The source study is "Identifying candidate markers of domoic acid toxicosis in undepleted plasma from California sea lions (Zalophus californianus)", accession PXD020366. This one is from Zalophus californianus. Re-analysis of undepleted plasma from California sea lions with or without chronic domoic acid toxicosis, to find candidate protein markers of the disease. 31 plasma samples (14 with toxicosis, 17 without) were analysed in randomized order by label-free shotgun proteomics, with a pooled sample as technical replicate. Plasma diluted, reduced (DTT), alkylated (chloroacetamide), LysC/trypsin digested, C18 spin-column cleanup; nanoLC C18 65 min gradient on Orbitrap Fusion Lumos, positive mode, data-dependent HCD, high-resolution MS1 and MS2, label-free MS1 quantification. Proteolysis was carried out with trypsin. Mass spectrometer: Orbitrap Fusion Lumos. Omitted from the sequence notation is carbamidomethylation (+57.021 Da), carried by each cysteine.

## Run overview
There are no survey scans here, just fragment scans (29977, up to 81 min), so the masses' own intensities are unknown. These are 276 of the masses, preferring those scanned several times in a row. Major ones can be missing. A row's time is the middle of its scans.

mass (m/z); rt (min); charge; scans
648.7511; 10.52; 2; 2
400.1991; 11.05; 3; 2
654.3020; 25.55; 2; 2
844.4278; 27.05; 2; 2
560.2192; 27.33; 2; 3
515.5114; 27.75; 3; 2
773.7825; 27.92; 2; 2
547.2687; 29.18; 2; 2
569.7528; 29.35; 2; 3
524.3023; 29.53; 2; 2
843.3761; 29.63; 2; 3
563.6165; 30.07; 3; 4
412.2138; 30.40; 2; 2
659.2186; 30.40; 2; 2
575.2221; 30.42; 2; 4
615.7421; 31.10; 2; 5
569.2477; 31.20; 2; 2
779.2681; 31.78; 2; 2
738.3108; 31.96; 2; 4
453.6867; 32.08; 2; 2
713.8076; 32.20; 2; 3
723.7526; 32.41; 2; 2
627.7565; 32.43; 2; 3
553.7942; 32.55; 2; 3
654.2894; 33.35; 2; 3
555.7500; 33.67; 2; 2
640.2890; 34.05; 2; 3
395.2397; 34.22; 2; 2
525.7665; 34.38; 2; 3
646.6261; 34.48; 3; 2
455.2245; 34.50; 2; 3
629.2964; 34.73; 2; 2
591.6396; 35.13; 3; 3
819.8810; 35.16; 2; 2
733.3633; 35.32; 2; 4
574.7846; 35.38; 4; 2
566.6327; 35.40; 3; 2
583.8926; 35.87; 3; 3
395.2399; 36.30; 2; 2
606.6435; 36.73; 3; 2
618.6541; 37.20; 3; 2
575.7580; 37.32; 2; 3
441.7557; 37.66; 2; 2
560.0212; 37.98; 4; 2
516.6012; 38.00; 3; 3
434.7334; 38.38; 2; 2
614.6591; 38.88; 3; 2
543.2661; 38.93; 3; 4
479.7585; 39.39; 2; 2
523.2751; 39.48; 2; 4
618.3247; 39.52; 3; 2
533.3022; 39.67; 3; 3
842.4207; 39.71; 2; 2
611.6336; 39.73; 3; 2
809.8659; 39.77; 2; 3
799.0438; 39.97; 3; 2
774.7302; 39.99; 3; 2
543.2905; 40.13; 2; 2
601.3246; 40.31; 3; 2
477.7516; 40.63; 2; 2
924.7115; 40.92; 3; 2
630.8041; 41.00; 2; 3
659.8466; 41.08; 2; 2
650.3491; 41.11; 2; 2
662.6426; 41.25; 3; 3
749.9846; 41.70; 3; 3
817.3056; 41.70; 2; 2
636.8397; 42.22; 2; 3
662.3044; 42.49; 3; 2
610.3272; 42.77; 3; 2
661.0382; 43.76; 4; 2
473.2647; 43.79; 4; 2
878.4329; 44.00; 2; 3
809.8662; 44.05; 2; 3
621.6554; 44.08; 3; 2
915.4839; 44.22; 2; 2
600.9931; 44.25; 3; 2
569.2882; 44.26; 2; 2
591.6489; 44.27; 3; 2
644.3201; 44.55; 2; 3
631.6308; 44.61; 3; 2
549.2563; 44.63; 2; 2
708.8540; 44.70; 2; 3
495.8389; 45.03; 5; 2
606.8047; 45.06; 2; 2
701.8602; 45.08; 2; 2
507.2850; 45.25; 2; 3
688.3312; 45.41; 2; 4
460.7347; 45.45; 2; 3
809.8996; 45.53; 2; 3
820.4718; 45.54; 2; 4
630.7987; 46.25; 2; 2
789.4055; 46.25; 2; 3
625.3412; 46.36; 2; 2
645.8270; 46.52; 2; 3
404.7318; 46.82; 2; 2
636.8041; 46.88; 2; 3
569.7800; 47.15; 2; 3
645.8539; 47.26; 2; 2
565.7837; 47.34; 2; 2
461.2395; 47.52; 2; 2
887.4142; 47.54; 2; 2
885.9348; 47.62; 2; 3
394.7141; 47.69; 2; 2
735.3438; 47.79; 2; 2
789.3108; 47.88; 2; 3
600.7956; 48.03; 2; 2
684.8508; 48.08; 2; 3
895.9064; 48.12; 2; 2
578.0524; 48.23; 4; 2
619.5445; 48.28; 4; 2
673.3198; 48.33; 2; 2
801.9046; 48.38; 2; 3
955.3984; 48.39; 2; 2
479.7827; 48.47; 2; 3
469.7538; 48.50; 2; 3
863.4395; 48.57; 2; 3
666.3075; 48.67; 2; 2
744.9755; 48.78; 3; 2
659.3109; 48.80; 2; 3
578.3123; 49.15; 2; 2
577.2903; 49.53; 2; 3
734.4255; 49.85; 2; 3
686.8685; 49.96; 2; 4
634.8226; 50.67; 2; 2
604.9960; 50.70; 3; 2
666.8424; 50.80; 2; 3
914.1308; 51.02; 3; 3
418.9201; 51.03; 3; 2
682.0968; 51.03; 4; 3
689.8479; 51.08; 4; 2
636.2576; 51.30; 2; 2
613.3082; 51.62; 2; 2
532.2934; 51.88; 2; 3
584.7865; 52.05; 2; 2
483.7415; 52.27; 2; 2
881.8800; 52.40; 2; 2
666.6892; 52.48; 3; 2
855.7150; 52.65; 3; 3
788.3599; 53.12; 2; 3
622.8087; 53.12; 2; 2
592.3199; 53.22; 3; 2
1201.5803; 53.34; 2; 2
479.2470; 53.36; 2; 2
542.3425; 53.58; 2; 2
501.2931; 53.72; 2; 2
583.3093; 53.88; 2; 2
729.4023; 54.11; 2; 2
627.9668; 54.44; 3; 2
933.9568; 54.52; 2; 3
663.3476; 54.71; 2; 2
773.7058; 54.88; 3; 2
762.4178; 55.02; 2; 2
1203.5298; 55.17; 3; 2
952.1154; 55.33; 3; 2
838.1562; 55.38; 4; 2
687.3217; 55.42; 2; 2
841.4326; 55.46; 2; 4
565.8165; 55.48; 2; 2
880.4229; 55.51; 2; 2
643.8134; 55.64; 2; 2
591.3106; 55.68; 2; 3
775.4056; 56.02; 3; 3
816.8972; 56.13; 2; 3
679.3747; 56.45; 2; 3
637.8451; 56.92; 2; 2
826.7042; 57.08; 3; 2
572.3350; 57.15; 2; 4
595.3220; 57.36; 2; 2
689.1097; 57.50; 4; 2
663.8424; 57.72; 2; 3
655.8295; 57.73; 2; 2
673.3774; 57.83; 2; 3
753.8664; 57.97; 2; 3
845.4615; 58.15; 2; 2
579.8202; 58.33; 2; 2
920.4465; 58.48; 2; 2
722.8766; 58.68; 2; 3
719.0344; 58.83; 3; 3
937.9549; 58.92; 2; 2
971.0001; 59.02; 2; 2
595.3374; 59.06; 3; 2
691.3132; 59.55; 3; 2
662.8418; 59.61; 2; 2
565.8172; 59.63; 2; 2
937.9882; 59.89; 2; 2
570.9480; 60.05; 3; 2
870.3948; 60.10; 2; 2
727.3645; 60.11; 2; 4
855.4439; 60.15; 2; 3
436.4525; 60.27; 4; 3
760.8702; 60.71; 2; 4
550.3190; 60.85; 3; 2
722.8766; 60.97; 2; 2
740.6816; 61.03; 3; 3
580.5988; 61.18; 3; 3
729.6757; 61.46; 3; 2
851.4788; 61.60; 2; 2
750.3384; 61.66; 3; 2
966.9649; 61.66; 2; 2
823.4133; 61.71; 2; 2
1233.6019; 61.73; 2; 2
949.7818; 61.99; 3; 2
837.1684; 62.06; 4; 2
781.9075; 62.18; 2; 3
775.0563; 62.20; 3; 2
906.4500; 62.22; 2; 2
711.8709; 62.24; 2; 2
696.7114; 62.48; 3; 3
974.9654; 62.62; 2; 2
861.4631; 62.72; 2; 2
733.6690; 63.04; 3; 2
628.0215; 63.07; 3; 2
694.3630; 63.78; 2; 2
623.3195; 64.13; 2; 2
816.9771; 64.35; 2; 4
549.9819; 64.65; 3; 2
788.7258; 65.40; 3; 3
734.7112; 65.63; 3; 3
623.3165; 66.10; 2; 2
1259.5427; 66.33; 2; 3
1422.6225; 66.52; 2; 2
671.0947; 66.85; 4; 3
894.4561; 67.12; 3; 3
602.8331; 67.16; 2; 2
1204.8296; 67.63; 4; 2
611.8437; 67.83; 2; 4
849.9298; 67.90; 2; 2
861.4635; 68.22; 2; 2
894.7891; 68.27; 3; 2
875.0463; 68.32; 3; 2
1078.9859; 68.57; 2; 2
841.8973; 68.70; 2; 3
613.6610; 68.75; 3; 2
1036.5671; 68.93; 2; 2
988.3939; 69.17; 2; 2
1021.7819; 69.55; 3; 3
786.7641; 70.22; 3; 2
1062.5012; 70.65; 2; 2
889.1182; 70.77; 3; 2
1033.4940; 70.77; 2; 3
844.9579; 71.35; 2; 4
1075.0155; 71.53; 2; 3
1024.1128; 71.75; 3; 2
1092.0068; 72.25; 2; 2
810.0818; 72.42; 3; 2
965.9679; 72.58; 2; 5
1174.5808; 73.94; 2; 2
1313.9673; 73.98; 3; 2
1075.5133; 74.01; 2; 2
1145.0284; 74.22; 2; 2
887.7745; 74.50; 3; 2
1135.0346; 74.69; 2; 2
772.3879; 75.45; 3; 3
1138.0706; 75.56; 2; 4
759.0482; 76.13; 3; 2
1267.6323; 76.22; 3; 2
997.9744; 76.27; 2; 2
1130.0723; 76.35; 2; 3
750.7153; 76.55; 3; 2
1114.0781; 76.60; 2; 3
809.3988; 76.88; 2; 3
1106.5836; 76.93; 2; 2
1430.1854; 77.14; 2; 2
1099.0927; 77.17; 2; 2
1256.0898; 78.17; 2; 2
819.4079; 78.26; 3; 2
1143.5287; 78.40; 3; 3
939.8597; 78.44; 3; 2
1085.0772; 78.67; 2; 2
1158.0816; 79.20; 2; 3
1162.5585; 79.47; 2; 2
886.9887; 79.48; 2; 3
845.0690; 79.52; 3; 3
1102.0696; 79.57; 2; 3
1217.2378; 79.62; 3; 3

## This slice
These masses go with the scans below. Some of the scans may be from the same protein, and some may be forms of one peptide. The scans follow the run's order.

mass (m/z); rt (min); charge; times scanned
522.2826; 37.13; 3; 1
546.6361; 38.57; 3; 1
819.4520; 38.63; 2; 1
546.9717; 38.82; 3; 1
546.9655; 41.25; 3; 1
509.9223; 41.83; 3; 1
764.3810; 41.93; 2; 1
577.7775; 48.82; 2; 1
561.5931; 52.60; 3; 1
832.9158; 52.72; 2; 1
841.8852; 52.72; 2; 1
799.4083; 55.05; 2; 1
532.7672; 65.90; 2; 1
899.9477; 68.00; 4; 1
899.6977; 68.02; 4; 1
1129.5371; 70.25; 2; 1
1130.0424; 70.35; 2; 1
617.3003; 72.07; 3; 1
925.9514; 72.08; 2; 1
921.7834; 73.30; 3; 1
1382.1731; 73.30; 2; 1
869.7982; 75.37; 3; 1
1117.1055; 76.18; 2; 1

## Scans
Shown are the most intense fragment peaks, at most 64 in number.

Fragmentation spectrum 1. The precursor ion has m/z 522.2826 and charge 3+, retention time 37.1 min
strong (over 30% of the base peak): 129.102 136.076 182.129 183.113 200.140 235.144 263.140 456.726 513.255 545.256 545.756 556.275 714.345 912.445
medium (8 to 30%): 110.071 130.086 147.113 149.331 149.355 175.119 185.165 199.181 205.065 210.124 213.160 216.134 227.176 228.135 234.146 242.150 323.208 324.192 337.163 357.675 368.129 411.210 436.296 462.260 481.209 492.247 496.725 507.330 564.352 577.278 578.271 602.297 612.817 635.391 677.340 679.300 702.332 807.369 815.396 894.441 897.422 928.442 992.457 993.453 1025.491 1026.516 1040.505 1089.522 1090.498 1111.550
Assigned peaks: 456.726 (y8²⁺) | 912.445 (y8) | 200.140 (a2) | 556.275 (y11²⁺) | 714.345 (y6) | 129.102 (y1-H2O) | 199.181 (int. LL-CO) | 234.146 (y2) | 185.165 (int. VL-CO) | 564.352 (b6-H2O) | 228.135 (b2) | 110.071 (immonium H) | 815.396 (y7) | 242.150 (int. LAG) | 210.124 (b2-H2O) | 147.113 (y1) | 1111.550 (y11) | 227.176 (int. LL) | 323.208 (b3-H2O) | 357.675 (y6²⁺) | 130.086 (y1-NH3) | 1040.505 (y10) | 635.391 (b7-H2O) | 612.817 (y12²⁺) | 492.247 (y9²⁺) | 324.192 (b3-NH3) | 436.296 (b4-H2O) | 213.160 (int. VL) | 481.209 (int. HDEV) | 216.134 (y2-H2O) | 507.330 (b5-H2O) | 462.260 (y4) | 894.441 (y8-H2O)
Interpretation: QVLLAGAPTHDEVSK, 99%
Protein: Phosphatidylinositol-glycan-specific phospholipase D (GPLD1, A0A6J2DMD4)

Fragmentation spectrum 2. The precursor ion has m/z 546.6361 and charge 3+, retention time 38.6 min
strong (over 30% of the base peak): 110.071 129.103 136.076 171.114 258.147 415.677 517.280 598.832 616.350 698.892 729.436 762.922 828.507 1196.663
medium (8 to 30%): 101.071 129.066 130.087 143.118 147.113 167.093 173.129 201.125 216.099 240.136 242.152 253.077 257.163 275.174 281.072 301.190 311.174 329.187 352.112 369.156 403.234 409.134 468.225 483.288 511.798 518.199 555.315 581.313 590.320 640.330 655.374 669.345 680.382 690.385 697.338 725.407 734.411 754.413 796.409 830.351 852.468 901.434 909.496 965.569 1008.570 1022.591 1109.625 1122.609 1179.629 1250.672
Assigned peaks: 171.114 (b2) | 729.436 (y7) | 762.922 (y16²⁺) | 828.507 (y8) | 598.832 (y12²⁺) | 517.280 (y5) | 616.350 (y6) | 1196.663 (y12) | 129.103 (y1-H2O) | 110.071 (immonium H) | 698.892 (y14²⁺) | 258.147 (y2-NH3) | 216.099 (int. GAS) | 143.118 (a2) | 173.129 (int. SL-CO) | 655.374 (y13²⁺) | 1109.625 (y11) | 1022.591 (y10) | 147.113 (y1) | 734.411 (y15²⁺) | 311.174 (b4-H2O) | 965.569 (y9) | 275.174 (y2) | 403.234 (y4) | 257.163 (y2-H2O) | 555.315 (y11²⁺) | 201.125 (int. SL) | 242.152 (b3) | 754.413 (y16-NH3²⁺) | 369.156 (int. SSGH) | 130.087 (y1-NH3) | 101.071 (immonium Q) | 909.496 (b10) | 483.288 (y9²⁺) | 329.187 (b4) | 590.320 (y12-NH3²⁺) | 1179.629 (y12-NH3) | 690.385 (y14-NH3²⁺) | 511.798 (y10²⁺) | 725.407 (y15-H2O²⁺) | 301.190 (a4) | 129.066 (int. GA)
Interpretation: LGASLSSGHVLVNGAQK, 99%
Protein: Phosphatidylinositol-glycan-specific phospholipase D (GPLD1, A0A6J2DMD4)

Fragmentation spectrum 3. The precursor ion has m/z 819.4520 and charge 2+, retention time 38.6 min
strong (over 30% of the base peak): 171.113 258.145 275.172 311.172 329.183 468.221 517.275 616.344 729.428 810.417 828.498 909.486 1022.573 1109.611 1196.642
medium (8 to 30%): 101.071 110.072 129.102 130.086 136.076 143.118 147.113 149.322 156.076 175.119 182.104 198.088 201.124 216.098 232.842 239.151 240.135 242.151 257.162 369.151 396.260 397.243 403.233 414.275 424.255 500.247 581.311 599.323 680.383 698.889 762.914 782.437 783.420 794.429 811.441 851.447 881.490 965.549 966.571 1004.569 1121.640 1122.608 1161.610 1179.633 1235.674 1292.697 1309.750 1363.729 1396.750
The same neutral mass as scan 2, at another charge and at about the same time. Recurring here: scan 2's y6, y7, y8, y9, y11, y12, y14²⁺ and y16²⁺.
Assigned peaks: 1196.642 (y12) | 1022.573 (b11) | 517.275 (y5) | 729.428 (y7) | 810.417 (b9) | 311.172 (b4-H2O) | 1109.611 (y11) | 828.498 (y8) | 258.145 (y2-NH3) | 909.486 (b10) | 171.113 (b2) | 616.344 (y6) | 329.183 (b4) | 275.172 (y2) | 965.549 (y9) | 129.102 (y1-H2O) | 257.162 (y2-H2O) | 403.233 (y4) | 1121.640 (b12) | 881.490 (a10) | 147.113 (y1) | 242.151 (b3) | 1363.729 (b15) | 130.086 (y1-NH3) | 216.098 (int. GAS) | 599.323 (y6-NH3) | 1235.674 (b13) | 762.914 (y16²⁺) | 698.889 (y14²⁺) | 1396.750 (y14) | 1179.633 (y12-NH3) | 500.247 (y5-NH3) | 1292.697 (b14) | 424.255 (b5-H2O) | 1004.569 (b11-H2O) | 101.071 (immonium Q) | 201.124 (int. SL) | 369.151 (int. SSGH) | 143.118 (a2) | 198.088 (int. GAS-H2O) | 110.072 (immonium H)
Interpretation: LGASLSSGHVLVNGAQK, 99%
Protein: Phosphatidylinositol-glycan-specific phospholipase D (GPLD1, A0A6J2DMD4)

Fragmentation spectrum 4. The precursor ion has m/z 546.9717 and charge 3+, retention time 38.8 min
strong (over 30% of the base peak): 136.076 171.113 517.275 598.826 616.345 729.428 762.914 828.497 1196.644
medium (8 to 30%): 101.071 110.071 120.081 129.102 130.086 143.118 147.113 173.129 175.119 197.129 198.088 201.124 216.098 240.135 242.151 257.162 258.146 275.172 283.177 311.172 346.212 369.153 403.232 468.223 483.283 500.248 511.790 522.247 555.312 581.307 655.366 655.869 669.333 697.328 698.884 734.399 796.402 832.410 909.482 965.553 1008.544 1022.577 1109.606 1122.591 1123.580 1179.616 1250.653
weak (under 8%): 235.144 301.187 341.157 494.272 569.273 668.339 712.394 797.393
Assigned peaks: 171.113 (b2) | 729.428 (y7) | 762.914 (y16²⁺) | 517.275 (y5) | 828.497 (y8) | 598.826 (y12²⁺) | 616.345 (y6) | 1196.644 (y12) | 143.118 (a2) | 216.098 (int. GAS) | 698.884 (y14²⁺) | 258.146 (y2-NH3) | 129.102 (y1-H2O) | 147.113 (y1) | 173.129 (int. SL-CO) | 655.869 (y13²⁺ isotope) | 403.232 (y4) | 311.172 (b4-H2O) | 734.399 (y15²⁺) | 1109.606 (y11) | 275.172 (y2) | 110.071 (immonium H) | 257.162 (y2-H2O) | 655.366 (y13²⁺) | 483.283 (y9²⁺) | 965.553 (y9) | 242.151 (b3) | 369.153 (int. SSGH) | 201.124 (int. SL) | 101.071 (immonium Q) | 555.312 (y11²⁺) | 130.086 (y1-NH3) | 909.482 (b10) | 1179.616 (y12-NH3) | 511.790 (b11²⁺) | 500.248 (y5-NH3) | 198.088 (int. GAS-H2O) | 346.212 (y3)
Interpretation: LGASLSSGHVLVNGAQK as its M+1 isotope, 99%
Protein: Phosphatidylinositol-glycan-specific phospholipase D (GPLD1, A0A6J2DMD4)

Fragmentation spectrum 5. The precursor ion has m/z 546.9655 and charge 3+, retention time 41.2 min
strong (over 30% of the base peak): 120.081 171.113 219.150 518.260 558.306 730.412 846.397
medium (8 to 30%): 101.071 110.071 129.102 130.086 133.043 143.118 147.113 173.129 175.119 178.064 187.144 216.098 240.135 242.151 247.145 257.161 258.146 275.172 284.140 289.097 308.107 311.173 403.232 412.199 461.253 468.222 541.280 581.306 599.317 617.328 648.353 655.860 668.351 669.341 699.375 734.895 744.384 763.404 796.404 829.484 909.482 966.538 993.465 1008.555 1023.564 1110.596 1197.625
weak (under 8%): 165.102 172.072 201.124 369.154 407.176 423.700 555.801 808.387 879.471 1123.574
Compared with scan 3, the neutral mass is about 0.99 Da heavier. Shared peaks include that scan's b2, b3, b10, y1, y2 and y4. Moved by the same mass: scan 3's y5 to 518.260, y6 to 617.328, y7 to 730.412, y8 to 829.484, y9 to 966.538.
Assigned peaks: 171.113 (b2) | 518.260 (y5) | 730.412 (y7) | 763.404 (y16²⁺) | 403.232 (y4) | 599.317 (y12²⁺) | 147.113 (y1) | 258.146 (y2-NH3) | 129.102 (y1-H2O) | 617.328 (y6) | 275.172 (y2) | 699.375 (y14²⁺) | 829.484 (y8) | 257.161 (y2-H2O) | 143.118 (a2) | 1197.625 (y12) | 130.086 (y1-NH3) | 216.098 (int. GAS) | 734.895 (y15²⁺) | 655.860 (y13²⁺) | 311.173 (b4-H2O) | 173.129 (int. SL-CO) | 242.151 (b3) | 966.538 (y9) | 909.482 (b10) | 1110.596 (y11) | 1023.564 (y10) | 110.071 (immonium H) | 101.071 (immonium Q) | 369.154 (int. SSGH) | 555.801 (y11²⁺) | 201.124 (int. SL)
Interpretation: LGASLSSGHVLVN[Deamidated]GAQK, 99%
Protein: Phosphatidylinositol-glycan-specific phospholipase D (GPLD1, A0A6J2DMD4)

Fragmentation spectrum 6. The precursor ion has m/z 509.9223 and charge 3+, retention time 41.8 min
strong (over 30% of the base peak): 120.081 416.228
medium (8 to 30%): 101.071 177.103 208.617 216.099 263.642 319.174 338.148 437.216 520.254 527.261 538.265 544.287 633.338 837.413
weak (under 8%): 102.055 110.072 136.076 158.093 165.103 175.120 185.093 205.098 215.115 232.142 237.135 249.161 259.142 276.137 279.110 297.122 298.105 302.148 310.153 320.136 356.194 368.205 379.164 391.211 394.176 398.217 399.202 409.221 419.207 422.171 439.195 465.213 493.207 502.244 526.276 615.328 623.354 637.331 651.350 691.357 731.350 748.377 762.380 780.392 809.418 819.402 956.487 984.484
Assigned peaks: 416.228 (y4) | 120.081 (immonium F) | 837.413 (b8) | 527.261 (y5-NH3) | 338.148 (b3) | 437.216 (b4) | 544.287 (y5) | 520.254 (b5-H2O) | 538.265 (b5) | 319.174 (y3) | 208.617 (y4²⁺) | 177.103 (int. GF-CO) | 633.338 (b6-H2O) | 101.071 (immonium Q) | 263.642 (y5-H2O²⁺) | 651.350 (b6) | 780.392 (b7) | 819.402 (b8-H2O) | 399.202 (y4-NH3) | 748.377 (y7) | 175.120 (y1) | 320.136 (b3-H2O) | 110.072 (immonium H) | 398.217 (y4-H2O) | 419.207 (b8²⁺) | 526.276 (y5-H2O) | 984.484 (b9) | 409.221 (a4) | 310.153 (a3) | 102.055 (a1) | 232.142 (y2) | 276.137 (int. FQ) | 205.098 (int. GF) | 302.148 (y3-NH3) | 762.380 (b7-H2O) | 237.135 (int. HV) | 731.350 (y7-NH3) | 158.093 (y1-NH3) | 956.487 (a9) | 809.418 (a8) | 185.093 (int. PS) | 215.115 (y2-NH3) | 623.354 (a6) | 691.357 (y6)
Interpretation: EAHVTLEGFQPSGR, 99%
Protein: Phosphatidylinositol-glycan-specific phospholipase D (GPLD1, A0A6J2DMD4)

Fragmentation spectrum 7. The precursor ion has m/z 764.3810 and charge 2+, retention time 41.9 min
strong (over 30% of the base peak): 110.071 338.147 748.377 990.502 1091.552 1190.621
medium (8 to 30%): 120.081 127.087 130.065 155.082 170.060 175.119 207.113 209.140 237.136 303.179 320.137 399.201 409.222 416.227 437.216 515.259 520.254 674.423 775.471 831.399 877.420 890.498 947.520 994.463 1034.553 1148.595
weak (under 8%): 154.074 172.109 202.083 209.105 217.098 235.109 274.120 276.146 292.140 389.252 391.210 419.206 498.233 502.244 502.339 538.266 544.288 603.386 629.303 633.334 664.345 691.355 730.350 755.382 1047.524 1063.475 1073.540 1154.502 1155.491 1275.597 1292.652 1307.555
The same neutral mass as scan 6, in a different charge state and at about the same time. Shared peaks include scan 6's b4, b5, b8²⁺, y1, y4, y5, y6 and y7.
Assigned peaks: 1091.552 (y10) | 338.147 (b3) | 1190.621 (y11) | 748.377 (y7) | 110.071 (immonium H) | 990.502 (y9) | 877.420 (y8) | 320.137 (b3-H2O) | 120.081 (immonium F) | 416.227 (y4) | 209.140 (int. HV-CO) | 237.136 (int. HV) | 175.119 (y1) | 437.216 (b4) | 399.201 (y4-NH3) | 409.222 (a4) | 520.254 (b5-H2O) | 1073.540 (y10-H2O) | 664.345 (y12²⁺) | 538.266 (b5) | 209.105 (int. AH) | 755.382 (precursor-H2O²⁺) | 419.206 (b8²⁺) | 633.334 (b6-H2O) | 544.288 (y5) | 691.355 (y6)
Interpretation: EAHVTLEGFQPSGR, 99%
Protein: Phosphatidylinositol-glycan-specific phospholipase D (GPLD1, A0A6J2DMD4)

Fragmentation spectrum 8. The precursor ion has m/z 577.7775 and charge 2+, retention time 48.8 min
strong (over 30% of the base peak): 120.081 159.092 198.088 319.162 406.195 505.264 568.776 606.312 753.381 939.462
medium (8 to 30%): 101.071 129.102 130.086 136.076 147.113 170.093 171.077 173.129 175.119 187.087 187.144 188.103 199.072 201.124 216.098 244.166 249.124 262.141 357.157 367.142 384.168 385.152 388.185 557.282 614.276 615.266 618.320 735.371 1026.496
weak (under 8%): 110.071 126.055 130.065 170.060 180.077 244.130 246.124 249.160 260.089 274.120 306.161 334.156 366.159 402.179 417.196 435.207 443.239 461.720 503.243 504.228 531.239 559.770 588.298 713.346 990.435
Assigned peaks: 606.312 (y6) | 406.195 (y4) | 159.092 (immonium W) | 753.381 (y7) | 939.462 (y8) | 568.776 (precursor-H2O²⁺) | 120.081 (immonium F) | 505.264 (y5) | 198.088 (b2-H2O) | 319.162 (y3) | 129.102 (y1-H2O) | 147.113 (y1) | 188.103 (a2) | 1026.496 (y9) | 216.098 (b2) | 101.071 (a1) | 385.152 (b3-NH3) | 262.141 (y2) | 173.129 (int. TV-CO) | 201.124 (int. TV) | 384.168 (b3-H2O) | 735.371 (y7-H2O) | 130.086 (y1-NH3) | 199.072 (b2-NH3) | 249.124 (int. FT) | 388.185 (y4-H2O) | 417.196 (int. WFT-H2O) | 461.720 (y8-NH3²⁺) | 990.435 (b9-H2O) | 306.161 (int. WF-CO) | 588.298 (y6-H2O) | 531.239 (b4-H2O) | 435.207 (int. WFT) | 260.089 (int. SGD) | 274.120 (int. SW) | 402.179 (b3) | 244.130 (y2-H2O) | 246.124 (int. SW-CO) | 334.156 (int. WF)
Interpretation: QSWFTVSGDK, 99%
Protein: Phosphatidylinositol-glycan-specific phospholipase D (GPLD1, A0A6J2DMD4)

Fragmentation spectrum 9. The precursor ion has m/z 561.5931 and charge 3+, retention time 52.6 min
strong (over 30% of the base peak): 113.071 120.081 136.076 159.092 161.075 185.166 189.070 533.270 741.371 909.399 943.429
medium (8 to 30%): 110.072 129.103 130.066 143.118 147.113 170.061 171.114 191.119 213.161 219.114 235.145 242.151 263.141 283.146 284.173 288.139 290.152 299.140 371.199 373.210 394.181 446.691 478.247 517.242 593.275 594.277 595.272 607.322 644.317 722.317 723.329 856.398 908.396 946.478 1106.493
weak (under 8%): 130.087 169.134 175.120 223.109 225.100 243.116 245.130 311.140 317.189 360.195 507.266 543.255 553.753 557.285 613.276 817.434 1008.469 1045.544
Assigned peaks: 136.076 (immonium Y) | 741.371 (y6) | 120.081 (immonium F) | 943.429 (y8) | 159.092 (immonium W) | 161.075 (a2) | 189.070 (b2) | 191.119 (int. AF-CO) | 1106.493 (y9) | 283.146 (int. FY-CO) | 171.114 (int. VA) | 288.139 (b3) | 219.114 (int. AF) | 290.152 (int. AAF) | 856.398 (y7) | 242.151 (int. VAA) | 284.173 (y2) | 147.113 (y1) | 129.103 (y1-H2O) | 143.118 (int. VA-CO) | 110.072 (immonium H) | 644.317 (y5) | 311.140 (int. FY) | 557.285 (y4) | 225.100 (int. SH) | 130.087 (y1-NH3) | 553.753 (y9²⁺)
Interpretation: GMVAAFYSDPSWSHK, 99%
Protein: Phosphatidylinositol-glycan-specific phospholipase D (GPLD1, A0A6J2DMD4)

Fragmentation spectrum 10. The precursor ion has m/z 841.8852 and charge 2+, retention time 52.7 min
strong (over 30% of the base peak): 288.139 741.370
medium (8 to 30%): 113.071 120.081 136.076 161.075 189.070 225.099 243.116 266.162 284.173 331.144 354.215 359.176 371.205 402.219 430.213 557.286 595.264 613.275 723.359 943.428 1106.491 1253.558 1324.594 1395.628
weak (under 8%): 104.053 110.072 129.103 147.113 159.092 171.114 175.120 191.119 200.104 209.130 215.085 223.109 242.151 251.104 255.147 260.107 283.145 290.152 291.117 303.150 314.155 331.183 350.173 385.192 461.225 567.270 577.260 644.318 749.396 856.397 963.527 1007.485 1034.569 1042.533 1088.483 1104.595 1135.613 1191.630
The same neutral mass as scan 9, at another charge and at about the same time. Recurring here: scan 9's y1, y2, y4, y5, y6, y7, y8 and y9.
Assigned peaks: 741.370 (y6) | 288.139 (b3) | 189.070 (b2) | 1106.491 (y9) | 1253.558 (y10) | 371.205 (y3) | 943.428 (y8) | 284.173 (y2) | 161.075 (a2) | 359.176 (b4) | 723.359 (y6-H2O) | 1324.594 (y11) | 120.081 (immonium F) | 1395.628 (y12) | 136.076 (immonium Y) | 266.162 (y2-H2O) | 225.099 (int. SH) | 557.286 (y4) | 402.219 (a5) | 595.264 (int. PSWSH) | 430.213 (b5) | 856.397 (y7) | 171.114 (int. VA) | 242.151 (int. VAA) | 251.104 (int. YS) | 110.072 (immonium H) | 223.109 (int. YS-CO) | 290.152 (int. AAF) | 331.183 (a4) | 644.318 (y5) | 1088.483 (y9-H2O) | 159.092 (immonium W) | 129.103 (y1-H2O) | 147.113 (y1) | 104.053 (immonium M)
Interpretation: GMVAAFYSDPSWSHK, 99%
Protein: Phosphatidylinositol-glycan-specific phospholipase D (GPLD1, A0A6J2DMD4)

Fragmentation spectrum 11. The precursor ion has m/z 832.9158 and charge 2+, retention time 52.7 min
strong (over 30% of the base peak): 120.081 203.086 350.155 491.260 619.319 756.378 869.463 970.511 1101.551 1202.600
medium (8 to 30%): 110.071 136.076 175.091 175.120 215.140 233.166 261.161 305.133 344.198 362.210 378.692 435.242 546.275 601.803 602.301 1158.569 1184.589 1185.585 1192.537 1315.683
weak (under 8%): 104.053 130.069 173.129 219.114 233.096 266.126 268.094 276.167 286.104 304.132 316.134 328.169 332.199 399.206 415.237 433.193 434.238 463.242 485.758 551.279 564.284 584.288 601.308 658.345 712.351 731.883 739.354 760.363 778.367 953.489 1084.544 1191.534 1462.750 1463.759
Assigned peaks: 1202.600 (y11) | 756.378 (y7) | 350.155 (b3) | 970.511 (y9) | 1101.551 (y10) | 203.086 (b2) | 120.081 (immonium F) | 869.463 (y8) | 619.319 (y6) | 491.260 (y5) | 175.091 (a2) | 1315.683 (y12) | 233.166 (int. FL-CO) | 175.120 (y1) | 1185.585 (y11-H2O isotope) | 601.803 (y11²⁺) | 362.210 (int. FLT) | 344.198 (int. FLT-H2O) | 546.275 (b5-H2O) | 378.692 (y7²⁺) | 215.140 (int. LT) | 1184.589 (y11-H2O) | 261.161 (int. FL) | 435.242 (a4) | 110.071 (immonium H) | 1463.759 (y13 isotope) | 739.354 (y7-NH3) | 731.883 (y13²⁺) | 104.053 (immonium M) | 219.114 (int. AF) | 1462.750 (y13) | 266.126 (int. HQ) | 658.345 (y12²⁺) | 434.238 (y4) | 233.096 (int. TM) | 551.279 (y10²⁺) | 485.758 (y9²⁺) | 564.284 (b5) | 953.489 (y9-NH3) | 332.199 (int. AFL) | 778.367 (b7-H2O) | 601.308 (y6-H2O) | 463.242 (b4) | 276.167 (y2)
Interpretation: MAFLTMTLHQGGTTR, 99%
Protein: Phosphatidylinositol-glycan-specific phospholipase D (GPLD1, A0A6J2DMD4)

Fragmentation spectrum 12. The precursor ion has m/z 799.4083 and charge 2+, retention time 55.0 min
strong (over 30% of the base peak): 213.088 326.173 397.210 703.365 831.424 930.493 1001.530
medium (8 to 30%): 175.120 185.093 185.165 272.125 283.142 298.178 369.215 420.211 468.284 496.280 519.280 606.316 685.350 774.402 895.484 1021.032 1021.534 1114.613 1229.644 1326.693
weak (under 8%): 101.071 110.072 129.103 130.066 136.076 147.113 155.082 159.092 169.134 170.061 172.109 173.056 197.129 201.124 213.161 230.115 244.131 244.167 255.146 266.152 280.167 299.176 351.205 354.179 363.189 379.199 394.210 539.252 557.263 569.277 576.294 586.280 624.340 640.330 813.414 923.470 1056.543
Assigned peaks: 831.424 (y9) | 703.365 (y7) | 213.088 (int. PD) | 930.493 (y10) | 326.173 (int. PDL) | 397.210 (int. PDLA) | 1001.530 (y11) | 420.211 (y4) | 1326.693 (y14) | 774.402 (y8) | 1114.613 (y12) | 519.280 (y5) | 185.093 (int. PS) | 685.350 (y7-H2O) | 1229.644 (y13) | 272.125 (b3) | 496.280 (int. PDLAV) | 606.316 (y6) | 129.103 (y1-H2O) | 557.263 (int. PSVGSE) | 173.056 (b2) | 244.131 (a3) | 363.189 (y3) | 147.113 (y1) | 169.134 (int. VP-CO) | 197.129 (int. VP) | 813.414 (y9-H2O)
Interpretation: DGVPDLAVGAPSVGSEK, 99%
Protein: Phosphatidylinositol-glycan-specific phospholipase D (GPLD1, A0A6J2DMD4)

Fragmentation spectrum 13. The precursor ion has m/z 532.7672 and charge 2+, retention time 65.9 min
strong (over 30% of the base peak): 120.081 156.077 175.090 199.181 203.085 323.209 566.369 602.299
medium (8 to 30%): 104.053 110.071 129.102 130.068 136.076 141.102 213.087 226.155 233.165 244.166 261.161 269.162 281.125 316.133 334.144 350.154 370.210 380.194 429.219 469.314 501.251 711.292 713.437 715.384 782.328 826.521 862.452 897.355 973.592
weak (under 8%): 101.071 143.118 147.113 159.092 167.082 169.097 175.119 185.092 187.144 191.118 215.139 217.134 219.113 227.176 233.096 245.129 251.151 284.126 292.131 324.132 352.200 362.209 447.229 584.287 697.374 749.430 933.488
Relative to scan 11, this peptide measures about 600.30 Da lighter. The peaks in common include that scan's b2 and b3. Shifted by that mass: that scan's y7 to 156.077 (y1 here), y8 to 269.162 (y2 here), y9 to 370.210 (y3 here), y10 to 501.251 (y4 here), y11 to 602.299 (y5 here).
Assigned peaks: 120.081 (immonium F) | 156.077 (y1) | 175.090 (a2) | 203.085 (b2) | 602.299 (y5) | 233.165 (int. FL-CO) | 104.053 (immonium M) | 269.162 (y2) | 110.071 (immonium H) | 350.154 (b3) | 370.210 (y3) | 715.384 (y6) | 501.251 (y4) | 862.452 (y7) | 261.161 (int. FL) | 316.133 (int. TMT-H2O) | 334.144 (int. TMT) | 215.139 (int. LT) | 233.096 (int. TM) | 191.118 (int. AF-CO) | 933.488 (y8) | 352.200 (y3-H2O) | 697.374 (y6-H2O) | 219.113 (int. AF) | 251.151 (y2-H2O) | 447.229 (int. LTMT) | 584.287 (y5-H2O) | 362.209 (int. FLT) | 187.144 (int. LT-CO)
Interpretation: MAFLTMTLH, 99%
Protein: Phosphatidylinositol-glycan-specific phospholipase D (GPLD1, A0A6J2DMD4)

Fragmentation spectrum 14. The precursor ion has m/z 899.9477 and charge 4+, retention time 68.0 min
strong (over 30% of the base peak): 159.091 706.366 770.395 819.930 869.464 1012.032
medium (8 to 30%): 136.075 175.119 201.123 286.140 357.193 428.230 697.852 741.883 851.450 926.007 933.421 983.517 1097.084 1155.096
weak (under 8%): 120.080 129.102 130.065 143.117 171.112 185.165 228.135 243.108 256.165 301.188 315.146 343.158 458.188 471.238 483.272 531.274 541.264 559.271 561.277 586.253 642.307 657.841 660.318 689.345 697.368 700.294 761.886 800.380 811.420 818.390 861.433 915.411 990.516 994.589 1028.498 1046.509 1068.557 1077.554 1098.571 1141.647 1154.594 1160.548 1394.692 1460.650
Assigned peaks: 819.930 (y16²⁺) | 770.395 (y15²⁺) | 869.464 (y17²⁺) | 706.366 (y13²⁺) | 1012.032 (y20²⁺) | 159.091 (immonium W) | 926.007 (y18²⁺) | 851.450 (y8) | 697.852 (y13-NH3²⁺) | 741.883 (y14²⁺) | 428.230 (b4) | 1097.084 (y22²⁺) | 1155.096 (y23²⁺ isotope) | 357.193 (b3) | 286.140 (int. DGL) | 983.517 (y19²⁺) | 136.075 (immonium Y) | 933.421 (b9) | 175.119 (y1) | 1394.692 (y13-NH3) | 1154.594 (y23²⁺) | 559.271 (b5) | 315.146 (int. GWA) | 811.420 (y16-NH3²⁺) | 761.886 (y15-NH3²⁺) | 1077.554 (y10-NH3) | 660.318 (b6) | 531.274 (a5) | 1046.509 (b10) | 541.264 (b5-H2O) | 915.411 (b9-H2O) | 171.112 (b2) | 657.841 (y12²⁺) | 243.108 (int. NQ) | 1460.650 (b14) | 800.380 (b8-H2O) | 697.368 (y6) | 990.516 (y9-NH3) | 642.307 (b6-H2O) | 228.135 (int. LN) | 1028.498 (b10-H2O) | 256.165 (int. VVG) | 143.117 (a2) | 1160.548 (b11) | 818.390 (b8) | 561.277 (int. PGYSR)
Interpretation: LGWAMTSADLNQDGLGDLVVGAPGYSRPGHTQVGR as its M+1 isotope, 98%
Protein: Phosphatidylinositol-glycan-specific phospholipase D (GPLD1, A0A6J2DMD4)

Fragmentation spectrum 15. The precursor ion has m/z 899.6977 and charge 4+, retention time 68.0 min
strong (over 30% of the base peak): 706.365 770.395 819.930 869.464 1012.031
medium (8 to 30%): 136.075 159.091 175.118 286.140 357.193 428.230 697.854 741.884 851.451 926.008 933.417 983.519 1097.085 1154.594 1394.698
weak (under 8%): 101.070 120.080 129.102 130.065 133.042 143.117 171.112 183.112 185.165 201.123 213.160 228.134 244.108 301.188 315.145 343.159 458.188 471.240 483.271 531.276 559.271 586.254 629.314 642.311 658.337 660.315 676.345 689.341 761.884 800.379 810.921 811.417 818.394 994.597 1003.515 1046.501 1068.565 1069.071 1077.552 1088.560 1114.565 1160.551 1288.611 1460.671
Assigned peaks: 819.930 (y16²⁺) | 770.395 (y15²⁺) | 869.464 (y17²⁺) | 706.365 (y13²⁺) | 1012.031 (y20²⁺) | 926.008 (y18²⁺) | 159.091 (immonium W) | 851.451 (y8) | 1097.085 (y22²⁺) | 741.884 (y14²⁺) | 697.854 (y13-NH3²⁺) | 983.519 (y19²⁺) | 428.230 (b4) | 286.140 (int. DGL) | 1154.594 (y23²⁺) | 1394.698 (y13-NH3) | 175.118 (y1) | 357.193 (b3) | 933.417 (b9) | 136.075 (immonium Y) | 559.271 (b5) | 811.417 (y16-NH3²⁺) | 1046.501 (b10) | 642.311 (b6-H2O) | 171.112 (b2) | 471.240 (y13³⁺) | 1069.071 (y21²⁺ isotope) | 315.145 (int. GWA) | 761.884 (y15-NH3²⁺) | 1077.552 (y10-NH3) | 531.276 (a5) | 1003.515 (y20-NH3²⁺) | 228.134 (int. LN) | 101.070 (immonium Q) | 185.165 (int. LV-CO) | 1160.551 (b11) | 658.337 (int. PGYSRP) | 660.315 (b6) | 143.117 (a2) | 244.108 (int. GW) | 1088.560 (y22-NH3²⁺) | 810.921 (y16-H2O²⁺) | 800.379 (b8-H2O) | 1068.565 (y21²⁺) | 818.394 (b8) | 1288.611 (b12) | 213.160 (int. LV)
Interpretation: LGWAMTSADLNQDGLGDLVVGAPGYSRPGHTQVGR, 99%
Protein: Phosphatidylinositol-glycan-specific phospholipase D (GPLD1, A0A6J2DMD4)

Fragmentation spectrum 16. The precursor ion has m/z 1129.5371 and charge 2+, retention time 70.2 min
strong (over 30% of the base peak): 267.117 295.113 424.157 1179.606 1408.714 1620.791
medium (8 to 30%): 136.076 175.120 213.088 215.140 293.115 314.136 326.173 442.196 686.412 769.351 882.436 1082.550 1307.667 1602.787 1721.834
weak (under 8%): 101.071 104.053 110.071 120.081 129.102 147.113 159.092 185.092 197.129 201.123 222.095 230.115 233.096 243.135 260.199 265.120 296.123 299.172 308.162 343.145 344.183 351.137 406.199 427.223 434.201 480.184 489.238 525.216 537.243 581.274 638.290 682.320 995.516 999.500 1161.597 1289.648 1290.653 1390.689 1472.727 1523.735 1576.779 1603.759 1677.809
Assigned peaks: 1179.606 (y11) | 1620.791 (y15) | 267.117 (a2) | 424.157 (b3) | 1408.714 (y13) | 295.113 (b2) | 175.120 (y1) | 293.115 (int. YE) | 769.351 (y7) | 136.076 (immonium Y) | 326.173 (int. ELT-H2O) | 882.436 (y8) | 442.196 (int. PDTQ) | 213.088 (int. PD) | 1602.787 (y15-H2O) | 215.140 (int. LT) | 314.136 (int. TPD) | 1721.834 (y16) | 1307.667 (y12) | 1082.550 (y10) | 1603.759 (y15-NH3) | 120.081 (immonium F) | 682.320 (y6) | 101.071 (immonium Q) | 406.199 (int. YEL) | 243.135 (int. EL) | 1161.597 (y11-H2O) | 344.183 (int. ELT) | 265.120 (int. YE-CO) | 1523.735 (y14) | 434.201 (y4) | 1677.809 (b15) | 581.274 (y5) | 427.223 (int. LTPD) | 197.129 (int. LT-H2O) | 104.053 (immonium M) | 995.516 (y9) | 1576.779 (b14) | 201.123 (int. SL) | 1290.653 (y12-NH3) | 638.290 (b5) | 230.115 (int. TQ) | 1390.689 (y13-H2O) | 185.092 (int. PS) | 1289.648 (y12-H2O) | 537.243 (b4)
Interpretation: MYELTPDTQPSLLSTFSGDR, 99%
Protein: Phosphatidylinositol-glycan-specific phospholipase D (GPLD1, A0A6J2DMD4)

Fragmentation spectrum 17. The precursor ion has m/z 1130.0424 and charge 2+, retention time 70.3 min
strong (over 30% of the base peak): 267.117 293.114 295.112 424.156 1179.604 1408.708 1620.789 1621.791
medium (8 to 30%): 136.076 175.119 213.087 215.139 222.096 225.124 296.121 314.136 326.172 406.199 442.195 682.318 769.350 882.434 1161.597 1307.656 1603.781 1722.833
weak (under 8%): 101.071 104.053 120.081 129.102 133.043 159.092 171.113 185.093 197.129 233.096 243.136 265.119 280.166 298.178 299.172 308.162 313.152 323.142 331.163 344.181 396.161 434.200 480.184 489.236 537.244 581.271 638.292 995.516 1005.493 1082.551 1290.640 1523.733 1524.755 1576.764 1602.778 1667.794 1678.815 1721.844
Assigned peaks: 1179.604 (y11) | 1621.791 (y15 isotope) | 1620.789 (y15) | 267.117 (a2) | 424.156 (b3) | 295.112 (b2) | 1408.708 (y13) | 293.114 (int. YE) | 175.119 (y1) | 769.350 (y7) | 136.076 (immonium Y) | 326.172 (int. ELT-H2O) | 882.434 (y8) | 314.136 (int. TPD) | 442.195 (int. PDTQ) | 213.087 (int. PD) | 215.139 (int. LT) | 1603.781 (y15-H2O isotope) | 1307.656 (y12) | 406.199 (int. YEL) | 1722.833 (y16 isotope) | 225.124 (int. EL-H2O) | 1161.597 (y11-H2O) | 682.318 (y6) | 1290.640 (y12-NH3) | 344.181 (int. ELT) | 434.200 (y4) | 581.271 (y5) | 1721.844 (y16) | 1602.778 (y15-H2O) | 298.178 (int. PSL) | 265.119 (int. YE-CO) | 104.053 (immonium M) | 995.516 (y9) | 1082.551 (y10) | 185.093 (int. PS) | 243.136 (int. EL) | 120.081 (immonium F) | 197.129 (int. LT-H2O) | 396.161 (a3) | 101.071 (immonium Q) | 1523.733 (y14) | 537.244 (b4) | 1576.764 (b14) | 280.166 (int. PSL-H2O) | 638.292 (b5) | 313.152 (int. QPS)
Interpretation: MYELTPDTQPSLLSTFSGDR as its M+1 isotope, 99%
Protein: Phosphatidylinositol-glycan-specific phospholipase D (GPLD1, A0A6J2DMD4)

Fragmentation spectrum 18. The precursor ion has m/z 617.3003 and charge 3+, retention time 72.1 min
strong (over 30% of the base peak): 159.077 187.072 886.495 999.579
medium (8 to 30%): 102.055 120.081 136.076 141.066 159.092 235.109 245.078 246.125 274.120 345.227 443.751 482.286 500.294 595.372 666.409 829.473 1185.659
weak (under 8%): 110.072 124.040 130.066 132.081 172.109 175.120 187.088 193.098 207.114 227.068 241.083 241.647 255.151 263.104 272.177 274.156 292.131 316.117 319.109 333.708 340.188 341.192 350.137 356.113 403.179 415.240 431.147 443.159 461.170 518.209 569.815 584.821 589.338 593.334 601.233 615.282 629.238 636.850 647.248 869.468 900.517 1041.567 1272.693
Assigned peaks: 886.495 (y8) | 999.579 (y9) | 159.077 (a2) | 187.072 (b2) | 666.409 (y6) | 159.092 (immonium W) | 482.286 (y4) | 274.120 (int. SW) | 120.081 (immonium F) | 345.227 (y3) | 595.372 (y5) | 829.473 (y7) | 443.751 (y8²⁺) | 246.125 (int. SW-CO) | 500.294 (y9²⁺) | 102.055 (immonium E) | 136.076 (immonium Y) | 235.109 (int. FS) | 1185.659 (y10) | 245.078 (int. ED) | 175.120 (y1) | 1272.693 (y11) | 584.821 (y10-NH3²⁺) | 227.068 (int. ED-H2O) | 292.131 (int. GYA) | 636.850 (y11²⁺) | 415.240 (y7²⁺) | 593.334 (y10²⁺) | 263.104 (int. DF) | 869.468 (y8-NH3) | 316.117 (b3) | 350.137 (int. DFS) | 241.647 (y4²⁺) | 333.708 (y6²⁺) | 431.147 (b4) | 207.114 (int. FS-CO) | 110.072 (immonium H)
Interpretation: GEEDFSWLGYALHGLR, 99%
Protein: Phosphatidylinositol-glycan-specific phospholipase D (GPLD1, A0A6J2DMD4)

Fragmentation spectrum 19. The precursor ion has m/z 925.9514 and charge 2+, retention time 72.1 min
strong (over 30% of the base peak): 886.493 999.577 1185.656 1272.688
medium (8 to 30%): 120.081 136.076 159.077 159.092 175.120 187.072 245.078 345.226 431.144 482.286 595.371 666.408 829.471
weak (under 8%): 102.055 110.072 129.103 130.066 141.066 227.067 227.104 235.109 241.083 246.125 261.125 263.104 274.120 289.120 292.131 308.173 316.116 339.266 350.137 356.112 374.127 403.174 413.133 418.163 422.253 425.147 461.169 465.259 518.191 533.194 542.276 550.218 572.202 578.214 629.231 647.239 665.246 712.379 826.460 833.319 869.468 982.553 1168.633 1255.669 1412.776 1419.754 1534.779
Assigned peaks: 886.493 (y8) | 999.577 (y9) | 1272.688 (y11) | 1185.656 (y10) | 187.072 (b2) | 666.408 (y6) | 482.286 (y4) | 345.226 (y3) | 829.471 (y7) | 159.092 (immonium W) | 120.081 (immonium F) | 595.371 (y5) | 159.077 (a2) | 175.120 (y1) | 245.078 (int. ED) | 431.144 (b4) | 136.076 (immonium Y) | 465.259 (y4-NH3) | 1419.754 (y12) | 274.120 (int. SW) | 316.116 (b3) | 235.109 (int. FS) | 869.468 (y8-NH3) | 110.072 (immonium H) | 982.553 (y9-NH3) | 227.067 (int. ED-H2O) | 1534.779 (y13) | 1255.669 (y11-NH3) | 102.055 (immonium E) | 550.218 (a5) | 413.133 (b4-H2O) | 647.239 (b6-H2O) | 246.125 (int. SW-CO) | 665.246 (b6) | 578.214 (b5) | 350.137 (int. DFS) | 292.131 (int. GYA) | 1168.633 (y10-NH3) | 308.173 (int. LHG) | 263.104 (int. DF) | 833.319 (b7-H2O)
Interpretation: GEEDFSWLGYALHGLR as its M+1 isotope, 99%
Protein: Phosphatidylinositol-glycan-specific phospholipase D (GPLD1, A0A6J2DMD4)

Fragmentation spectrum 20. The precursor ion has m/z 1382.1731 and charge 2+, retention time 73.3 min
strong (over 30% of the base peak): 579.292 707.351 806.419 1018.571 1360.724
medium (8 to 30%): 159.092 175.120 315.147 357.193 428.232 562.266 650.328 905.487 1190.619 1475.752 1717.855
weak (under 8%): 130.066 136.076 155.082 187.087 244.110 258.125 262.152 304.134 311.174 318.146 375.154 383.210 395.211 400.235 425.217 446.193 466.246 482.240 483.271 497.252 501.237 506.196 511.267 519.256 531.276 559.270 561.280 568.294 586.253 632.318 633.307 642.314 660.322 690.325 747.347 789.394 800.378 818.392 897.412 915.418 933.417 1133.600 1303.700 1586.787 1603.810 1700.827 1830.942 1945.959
Compared with scan 15, this peptide measures about 832.43 Da lighter. Recurring here: that scan's b3, b4, b5, b6, b8, b9 and y1.
Assigned peaks: 579.292 (y5) | 707.351 (y7) | 806.419 (y8) | 1360.724 (y14) | 1018.571 (y10) | 1190.619 (y12) | 159.092 (immonium W) | 905.487 (y9) | 562.266 (y5-NH3) | 650.328 (y6) | 428.232 (b4) | 1475.752 (y15) | 357.193 (b3) | 315.147 (int. GWA) | 1717.855 (y17) | 175.120 (y1) | 244.110 (int. GW) | 262.152 (y2) | 1830.942 (y18) | 1133.600 (y11) | 1603.810 (y16) | 933.417 (b9) | 1586.787 (y16-NH3) | 1945.959 (y19) | 1303.700 (y13) | 482.240 (y4) | 690.325 (y7-NH3) | 642.314 (b6-H2O) | 375.154 (int. TSAD) | 559.270 (b5) | 318.146 (int. PGY) | 400.235 (a4) | 155.082 (int. PG) | 425.217 (y3) | 660.322 (b6) | 531.276 (a5) | 304.134 (int. AMT) | 632.318 (y6-H2O) | 136.076 (immonium Y) | 1700.827 (y17-NH3) | 633.307 (y6-NH3) | 258.125 (int. WA) | 818.392 (b8) | 561.280 (y5-H2O) | 789.394 (y8-NH3) | 800.378 (b8-H2O) | 747.347 (b7)
Interpretation: LGWAMTSADLNQDGLGDLVVGAPGYSR, 99%
Protein: Phosphatidylinositol-glycan-specific phospholipase D (GPLD1, A0A6J2DMD4)

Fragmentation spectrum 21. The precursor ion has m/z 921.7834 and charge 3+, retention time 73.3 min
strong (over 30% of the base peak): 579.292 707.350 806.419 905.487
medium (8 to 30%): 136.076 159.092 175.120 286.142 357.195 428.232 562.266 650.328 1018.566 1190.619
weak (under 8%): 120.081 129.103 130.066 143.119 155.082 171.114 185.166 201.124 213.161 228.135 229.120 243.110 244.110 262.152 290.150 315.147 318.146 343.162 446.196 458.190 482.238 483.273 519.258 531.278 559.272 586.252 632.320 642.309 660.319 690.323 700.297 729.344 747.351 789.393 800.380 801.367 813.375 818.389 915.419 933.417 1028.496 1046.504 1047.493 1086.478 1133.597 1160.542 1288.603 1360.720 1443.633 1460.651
The same neutral mass as scan 20, at another charge and at about the same time. The peaks in common include scan 20's y6, y7, y8, y9, y10, y11, y12 and y14.
Assigned peaks: 806.419 (y8) | 707.350 (y7) | 579.292 (y5) | 905.487 (y9) | 650.328 (y6) | 1190.619 (y12) | 159.092 (immonium W) | 562.266 (y5-NH3) | 1018.566 (y10) | 428.232 (b4) | 175.120 (y1) | 286.142 (int. DGL) | 136.076 (immonium Y) | 357.195 (b3) | 933.417 (b9) | 1133.597 (y11) | 559.272 (b5) | 290.150 (y5²⁺) | 315.147 (int. GWA) | 660.319 (b6) | 642.309 (b6-H2O) | 343.162 (int. DLN) | 1460.651 (b14) | 171.114 (b2) | 1046.504 (b10) | 531.278 (a5) | 143.119 (a2) | 818.389 (b8) | 800.380 (b8-H2O) | 155.082 (int. PG) | 632.320 (y6-H2O) | 318.146 (int. PGY) | 228.135 (int. LN) | 262.152 (y2) | 482.238 (y4) | 201.124 (int. DL-CO) | 690.323 (y7-NH3) | 1288.603 (b12) | 1360.720 (y14) | 1028.496 (b10-H2O) | 729.344 (b7-H2O) | 1160.542 (b11) | 185.166 (int. LV-CO) | 243.110 (int. NQ) | 229.120 (int. DL) | 747.351 (b7) | 789.393 (y8-NH3) | 1443.633 (b14-NH3) | 213.161 (int. LV) | 244.110 (int. GW)
Interpretation: LGWAMTSADLNQDGLGDLVVGAPGYSR, 99%
Protein: Phosphatidylinositol-glycan-specific phospholipase D (GPLD1, A0A6J2DMD4)

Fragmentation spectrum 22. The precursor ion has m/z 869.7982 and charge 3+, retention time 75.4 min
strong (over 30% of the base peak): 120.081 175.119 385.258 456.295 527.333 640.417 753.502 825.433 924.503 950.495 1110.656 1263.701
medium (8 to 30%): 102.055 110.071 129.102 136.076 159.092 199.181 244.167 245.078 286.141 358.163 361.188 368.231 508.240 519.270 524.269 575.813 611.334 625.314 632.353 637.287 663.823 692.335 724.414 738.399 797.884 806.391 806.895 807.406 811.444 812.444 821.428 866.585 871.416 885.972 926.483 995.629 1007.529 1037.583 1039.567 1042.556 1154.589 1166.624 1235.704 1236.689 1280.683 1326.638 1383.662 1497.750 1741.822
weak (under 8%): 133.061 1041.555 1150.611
Assigned peaks: 640.417 (y6) | 753.502 (y7) | 527.333 (y5) | 456.295 (y4) | 120.081 (immonium F) | 175.119 (y1) | 385.258 (y3) | 1110.656 (y10) | 368.231 (y3-NH3) | 245.078 (int. DE) | 1383.662 (b14) | 926.483 (b9) | 866.585 (y8) | 1154.589 (b11) | 1039.567 (b10) | 724.414 (b7) | 995.629 (y9) | 611.334 (b6) | 110.071 (immonium H) | 102.055 (immonium E) | 806.895 (b16²⁺ isotope) | 692.335 (b14²⁺) | 1326.638 (b13) | 286.141 (int. LDG) | 806.391 (b16²⁺) | 358.163 (int. LDE) | 812.444 (b8 isotope) | 811.444 (b8) | 663.823 (b13²⁺) | 361.188 (b4)
Interpretation: FGGVLHLSDLDGDGLDEIILAAPLR as its M+1 isotope, 99%
Protein: Phosphatidylinositol-glycan-specific phospholipase D (GPLD1, A0A6J2DMD4)

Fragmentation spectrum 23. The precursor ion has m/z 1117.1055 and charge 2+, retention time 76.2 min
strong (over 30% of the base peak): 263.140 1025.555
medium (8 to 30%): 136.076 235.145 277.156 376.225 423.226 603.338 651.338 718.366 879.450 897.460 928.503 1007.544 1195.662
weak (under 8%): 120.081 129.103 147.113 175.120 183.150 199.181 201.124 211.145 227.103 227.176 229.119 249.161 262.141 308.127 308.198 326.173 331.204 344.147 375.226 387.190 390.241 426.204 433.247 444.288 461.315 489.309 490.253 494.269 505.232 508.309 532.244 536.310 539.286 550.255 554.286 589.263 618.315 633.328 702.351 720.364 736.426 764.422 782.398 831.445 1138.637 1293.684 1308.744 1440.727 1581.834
Assigned peaks: 1025.555 (y9) | 263.140 (b2) | 376.225 (b3) | 651.338 (int. PPIDLD) | 423.226 (int. PPID) | 235.145 (a2) | 136.076 (immonium Y) | 928.503 (y8) | 603.338 (y5) | 718.366 (y6) | 277.156 (int. YL) | 1007.544 (y9-H2O) | 1195.662 (y11) | 536.310 (int. PPIDL) | 390.241 (int. YLL) | 490.253 (y4) | 308.198 (int. LPP) | 489.309 (b4) | 249.161 (int. YL-CO) | 554.286 (int. PIDLD) | 1308.744 (y12) | 326.173 (int. PID) | 262.141 (y2) | 1138.637 (y10) | 375.226 (y3) | 1581.834 (y15) | 344.147 (int. DLD) | 227.176 (int. LL) | 147.113 (y1) | 129.103 (y1-H2O) | 201.124 (int. ID-CO) | 461.315 (a4) | 308.127 (int. YGS) | 199.181 (int. LL-CO) | 183.150 (int. LP-CO) | 387.190 (int. GSEL) | 229.119 (int. ID) | 831.445 (y7) | 211.145 (int. LP)
Interpretation: VYLLYGSELGLPPIDLDLDK, 99%
Protein: Phosphatidylinositol-glycan-specific phospholipase D (GPLD1, A0A6J2DMD4)

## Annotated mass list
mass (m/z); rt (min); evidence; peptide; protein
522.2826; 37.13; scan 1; QVLLAGAPTHDEVSK; GPLD1
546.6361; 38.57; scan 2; LGASLSSGHVLVNGAQK; GPLD1
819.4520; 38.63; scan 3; LGASLSSGHVLVNGAQK; GPLD1
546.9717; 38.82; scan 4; LGASLSSGHVLVNGAQK as its M+1 isotope; GPLD1
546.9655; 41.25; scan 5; LGASLSSGHVLVN[Deamidated]GAQK; GPLD1
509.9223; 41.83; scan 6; EAHVTLEGFQPSGR; GPLD1
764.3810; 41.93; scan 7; EAHVTLEGFQPSGR; GPLD1
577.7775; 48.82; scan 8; QSWFTVSGDK; GPLD1
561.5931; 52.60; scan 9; GMVAAFYSDPSWSHK; GPLD1
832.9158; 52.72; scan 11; MAFLTMTLHQGGTTR; GPLD1
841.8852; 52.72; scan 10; GMVAAFYSDPSWSHK; GPLD1
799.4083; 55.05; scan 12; DGVPDLAVGAPSVGSEK; GPLD1
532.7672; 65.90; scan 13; MAFLTMTLH; GPLD1
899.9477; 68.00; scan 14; LGWAMTSADLNQDGLGDLVVGAPGYSRPGHTQVGR as its M+1 isotope; GPLD1
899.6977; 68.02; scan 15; LGWAMTSADLNQDGLGDLVVGAPGYSRPGHTQVGR; GPLD1
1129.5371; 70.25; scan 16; MYELTPDTQPSLLSTFSGDR; GPLD1
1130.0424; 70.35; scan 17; MYELTPDTQPSLLSTFSGDR as its M+1 isotope; GPLD1
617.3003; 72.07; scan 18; GEEDFSWLGYALHGLR; GPLD1
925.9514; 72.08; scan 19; GEEDFSWLGYALHGLR as its M+1 isotope; GPLD1
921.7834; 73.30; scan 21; LGWAMTSADLNQDGLGDLVVGAPGYSR; GPLD1
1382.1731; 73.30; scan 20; LGWAMTSADLNQDGLGDLVVGAPGYSR; GPLD1
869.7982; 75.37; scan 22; FGGVLHLSDLDGDGLDEIILAAPLR as its M+1 isotope; GPLD1
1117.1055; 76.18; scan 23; VYLLYGSELGLPPIDLDLDK; GPLD1

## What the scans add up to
- Scans 1, 2, 3, 4, 5, 6, 7, 8, 9, 10, 11, 12, 13, 14, 15, 16, 17, 18, 19, 20, 21, 22 and 23: 14 peptides of Phosphatidylinositol-glycan-specific phospholipase D (GPLD1, A0A6J2DMD4). These scans cover residues 384-452, 465-481, 548-562, 576-591, 636-645, 650-716 and 721-745 of its 843 residues.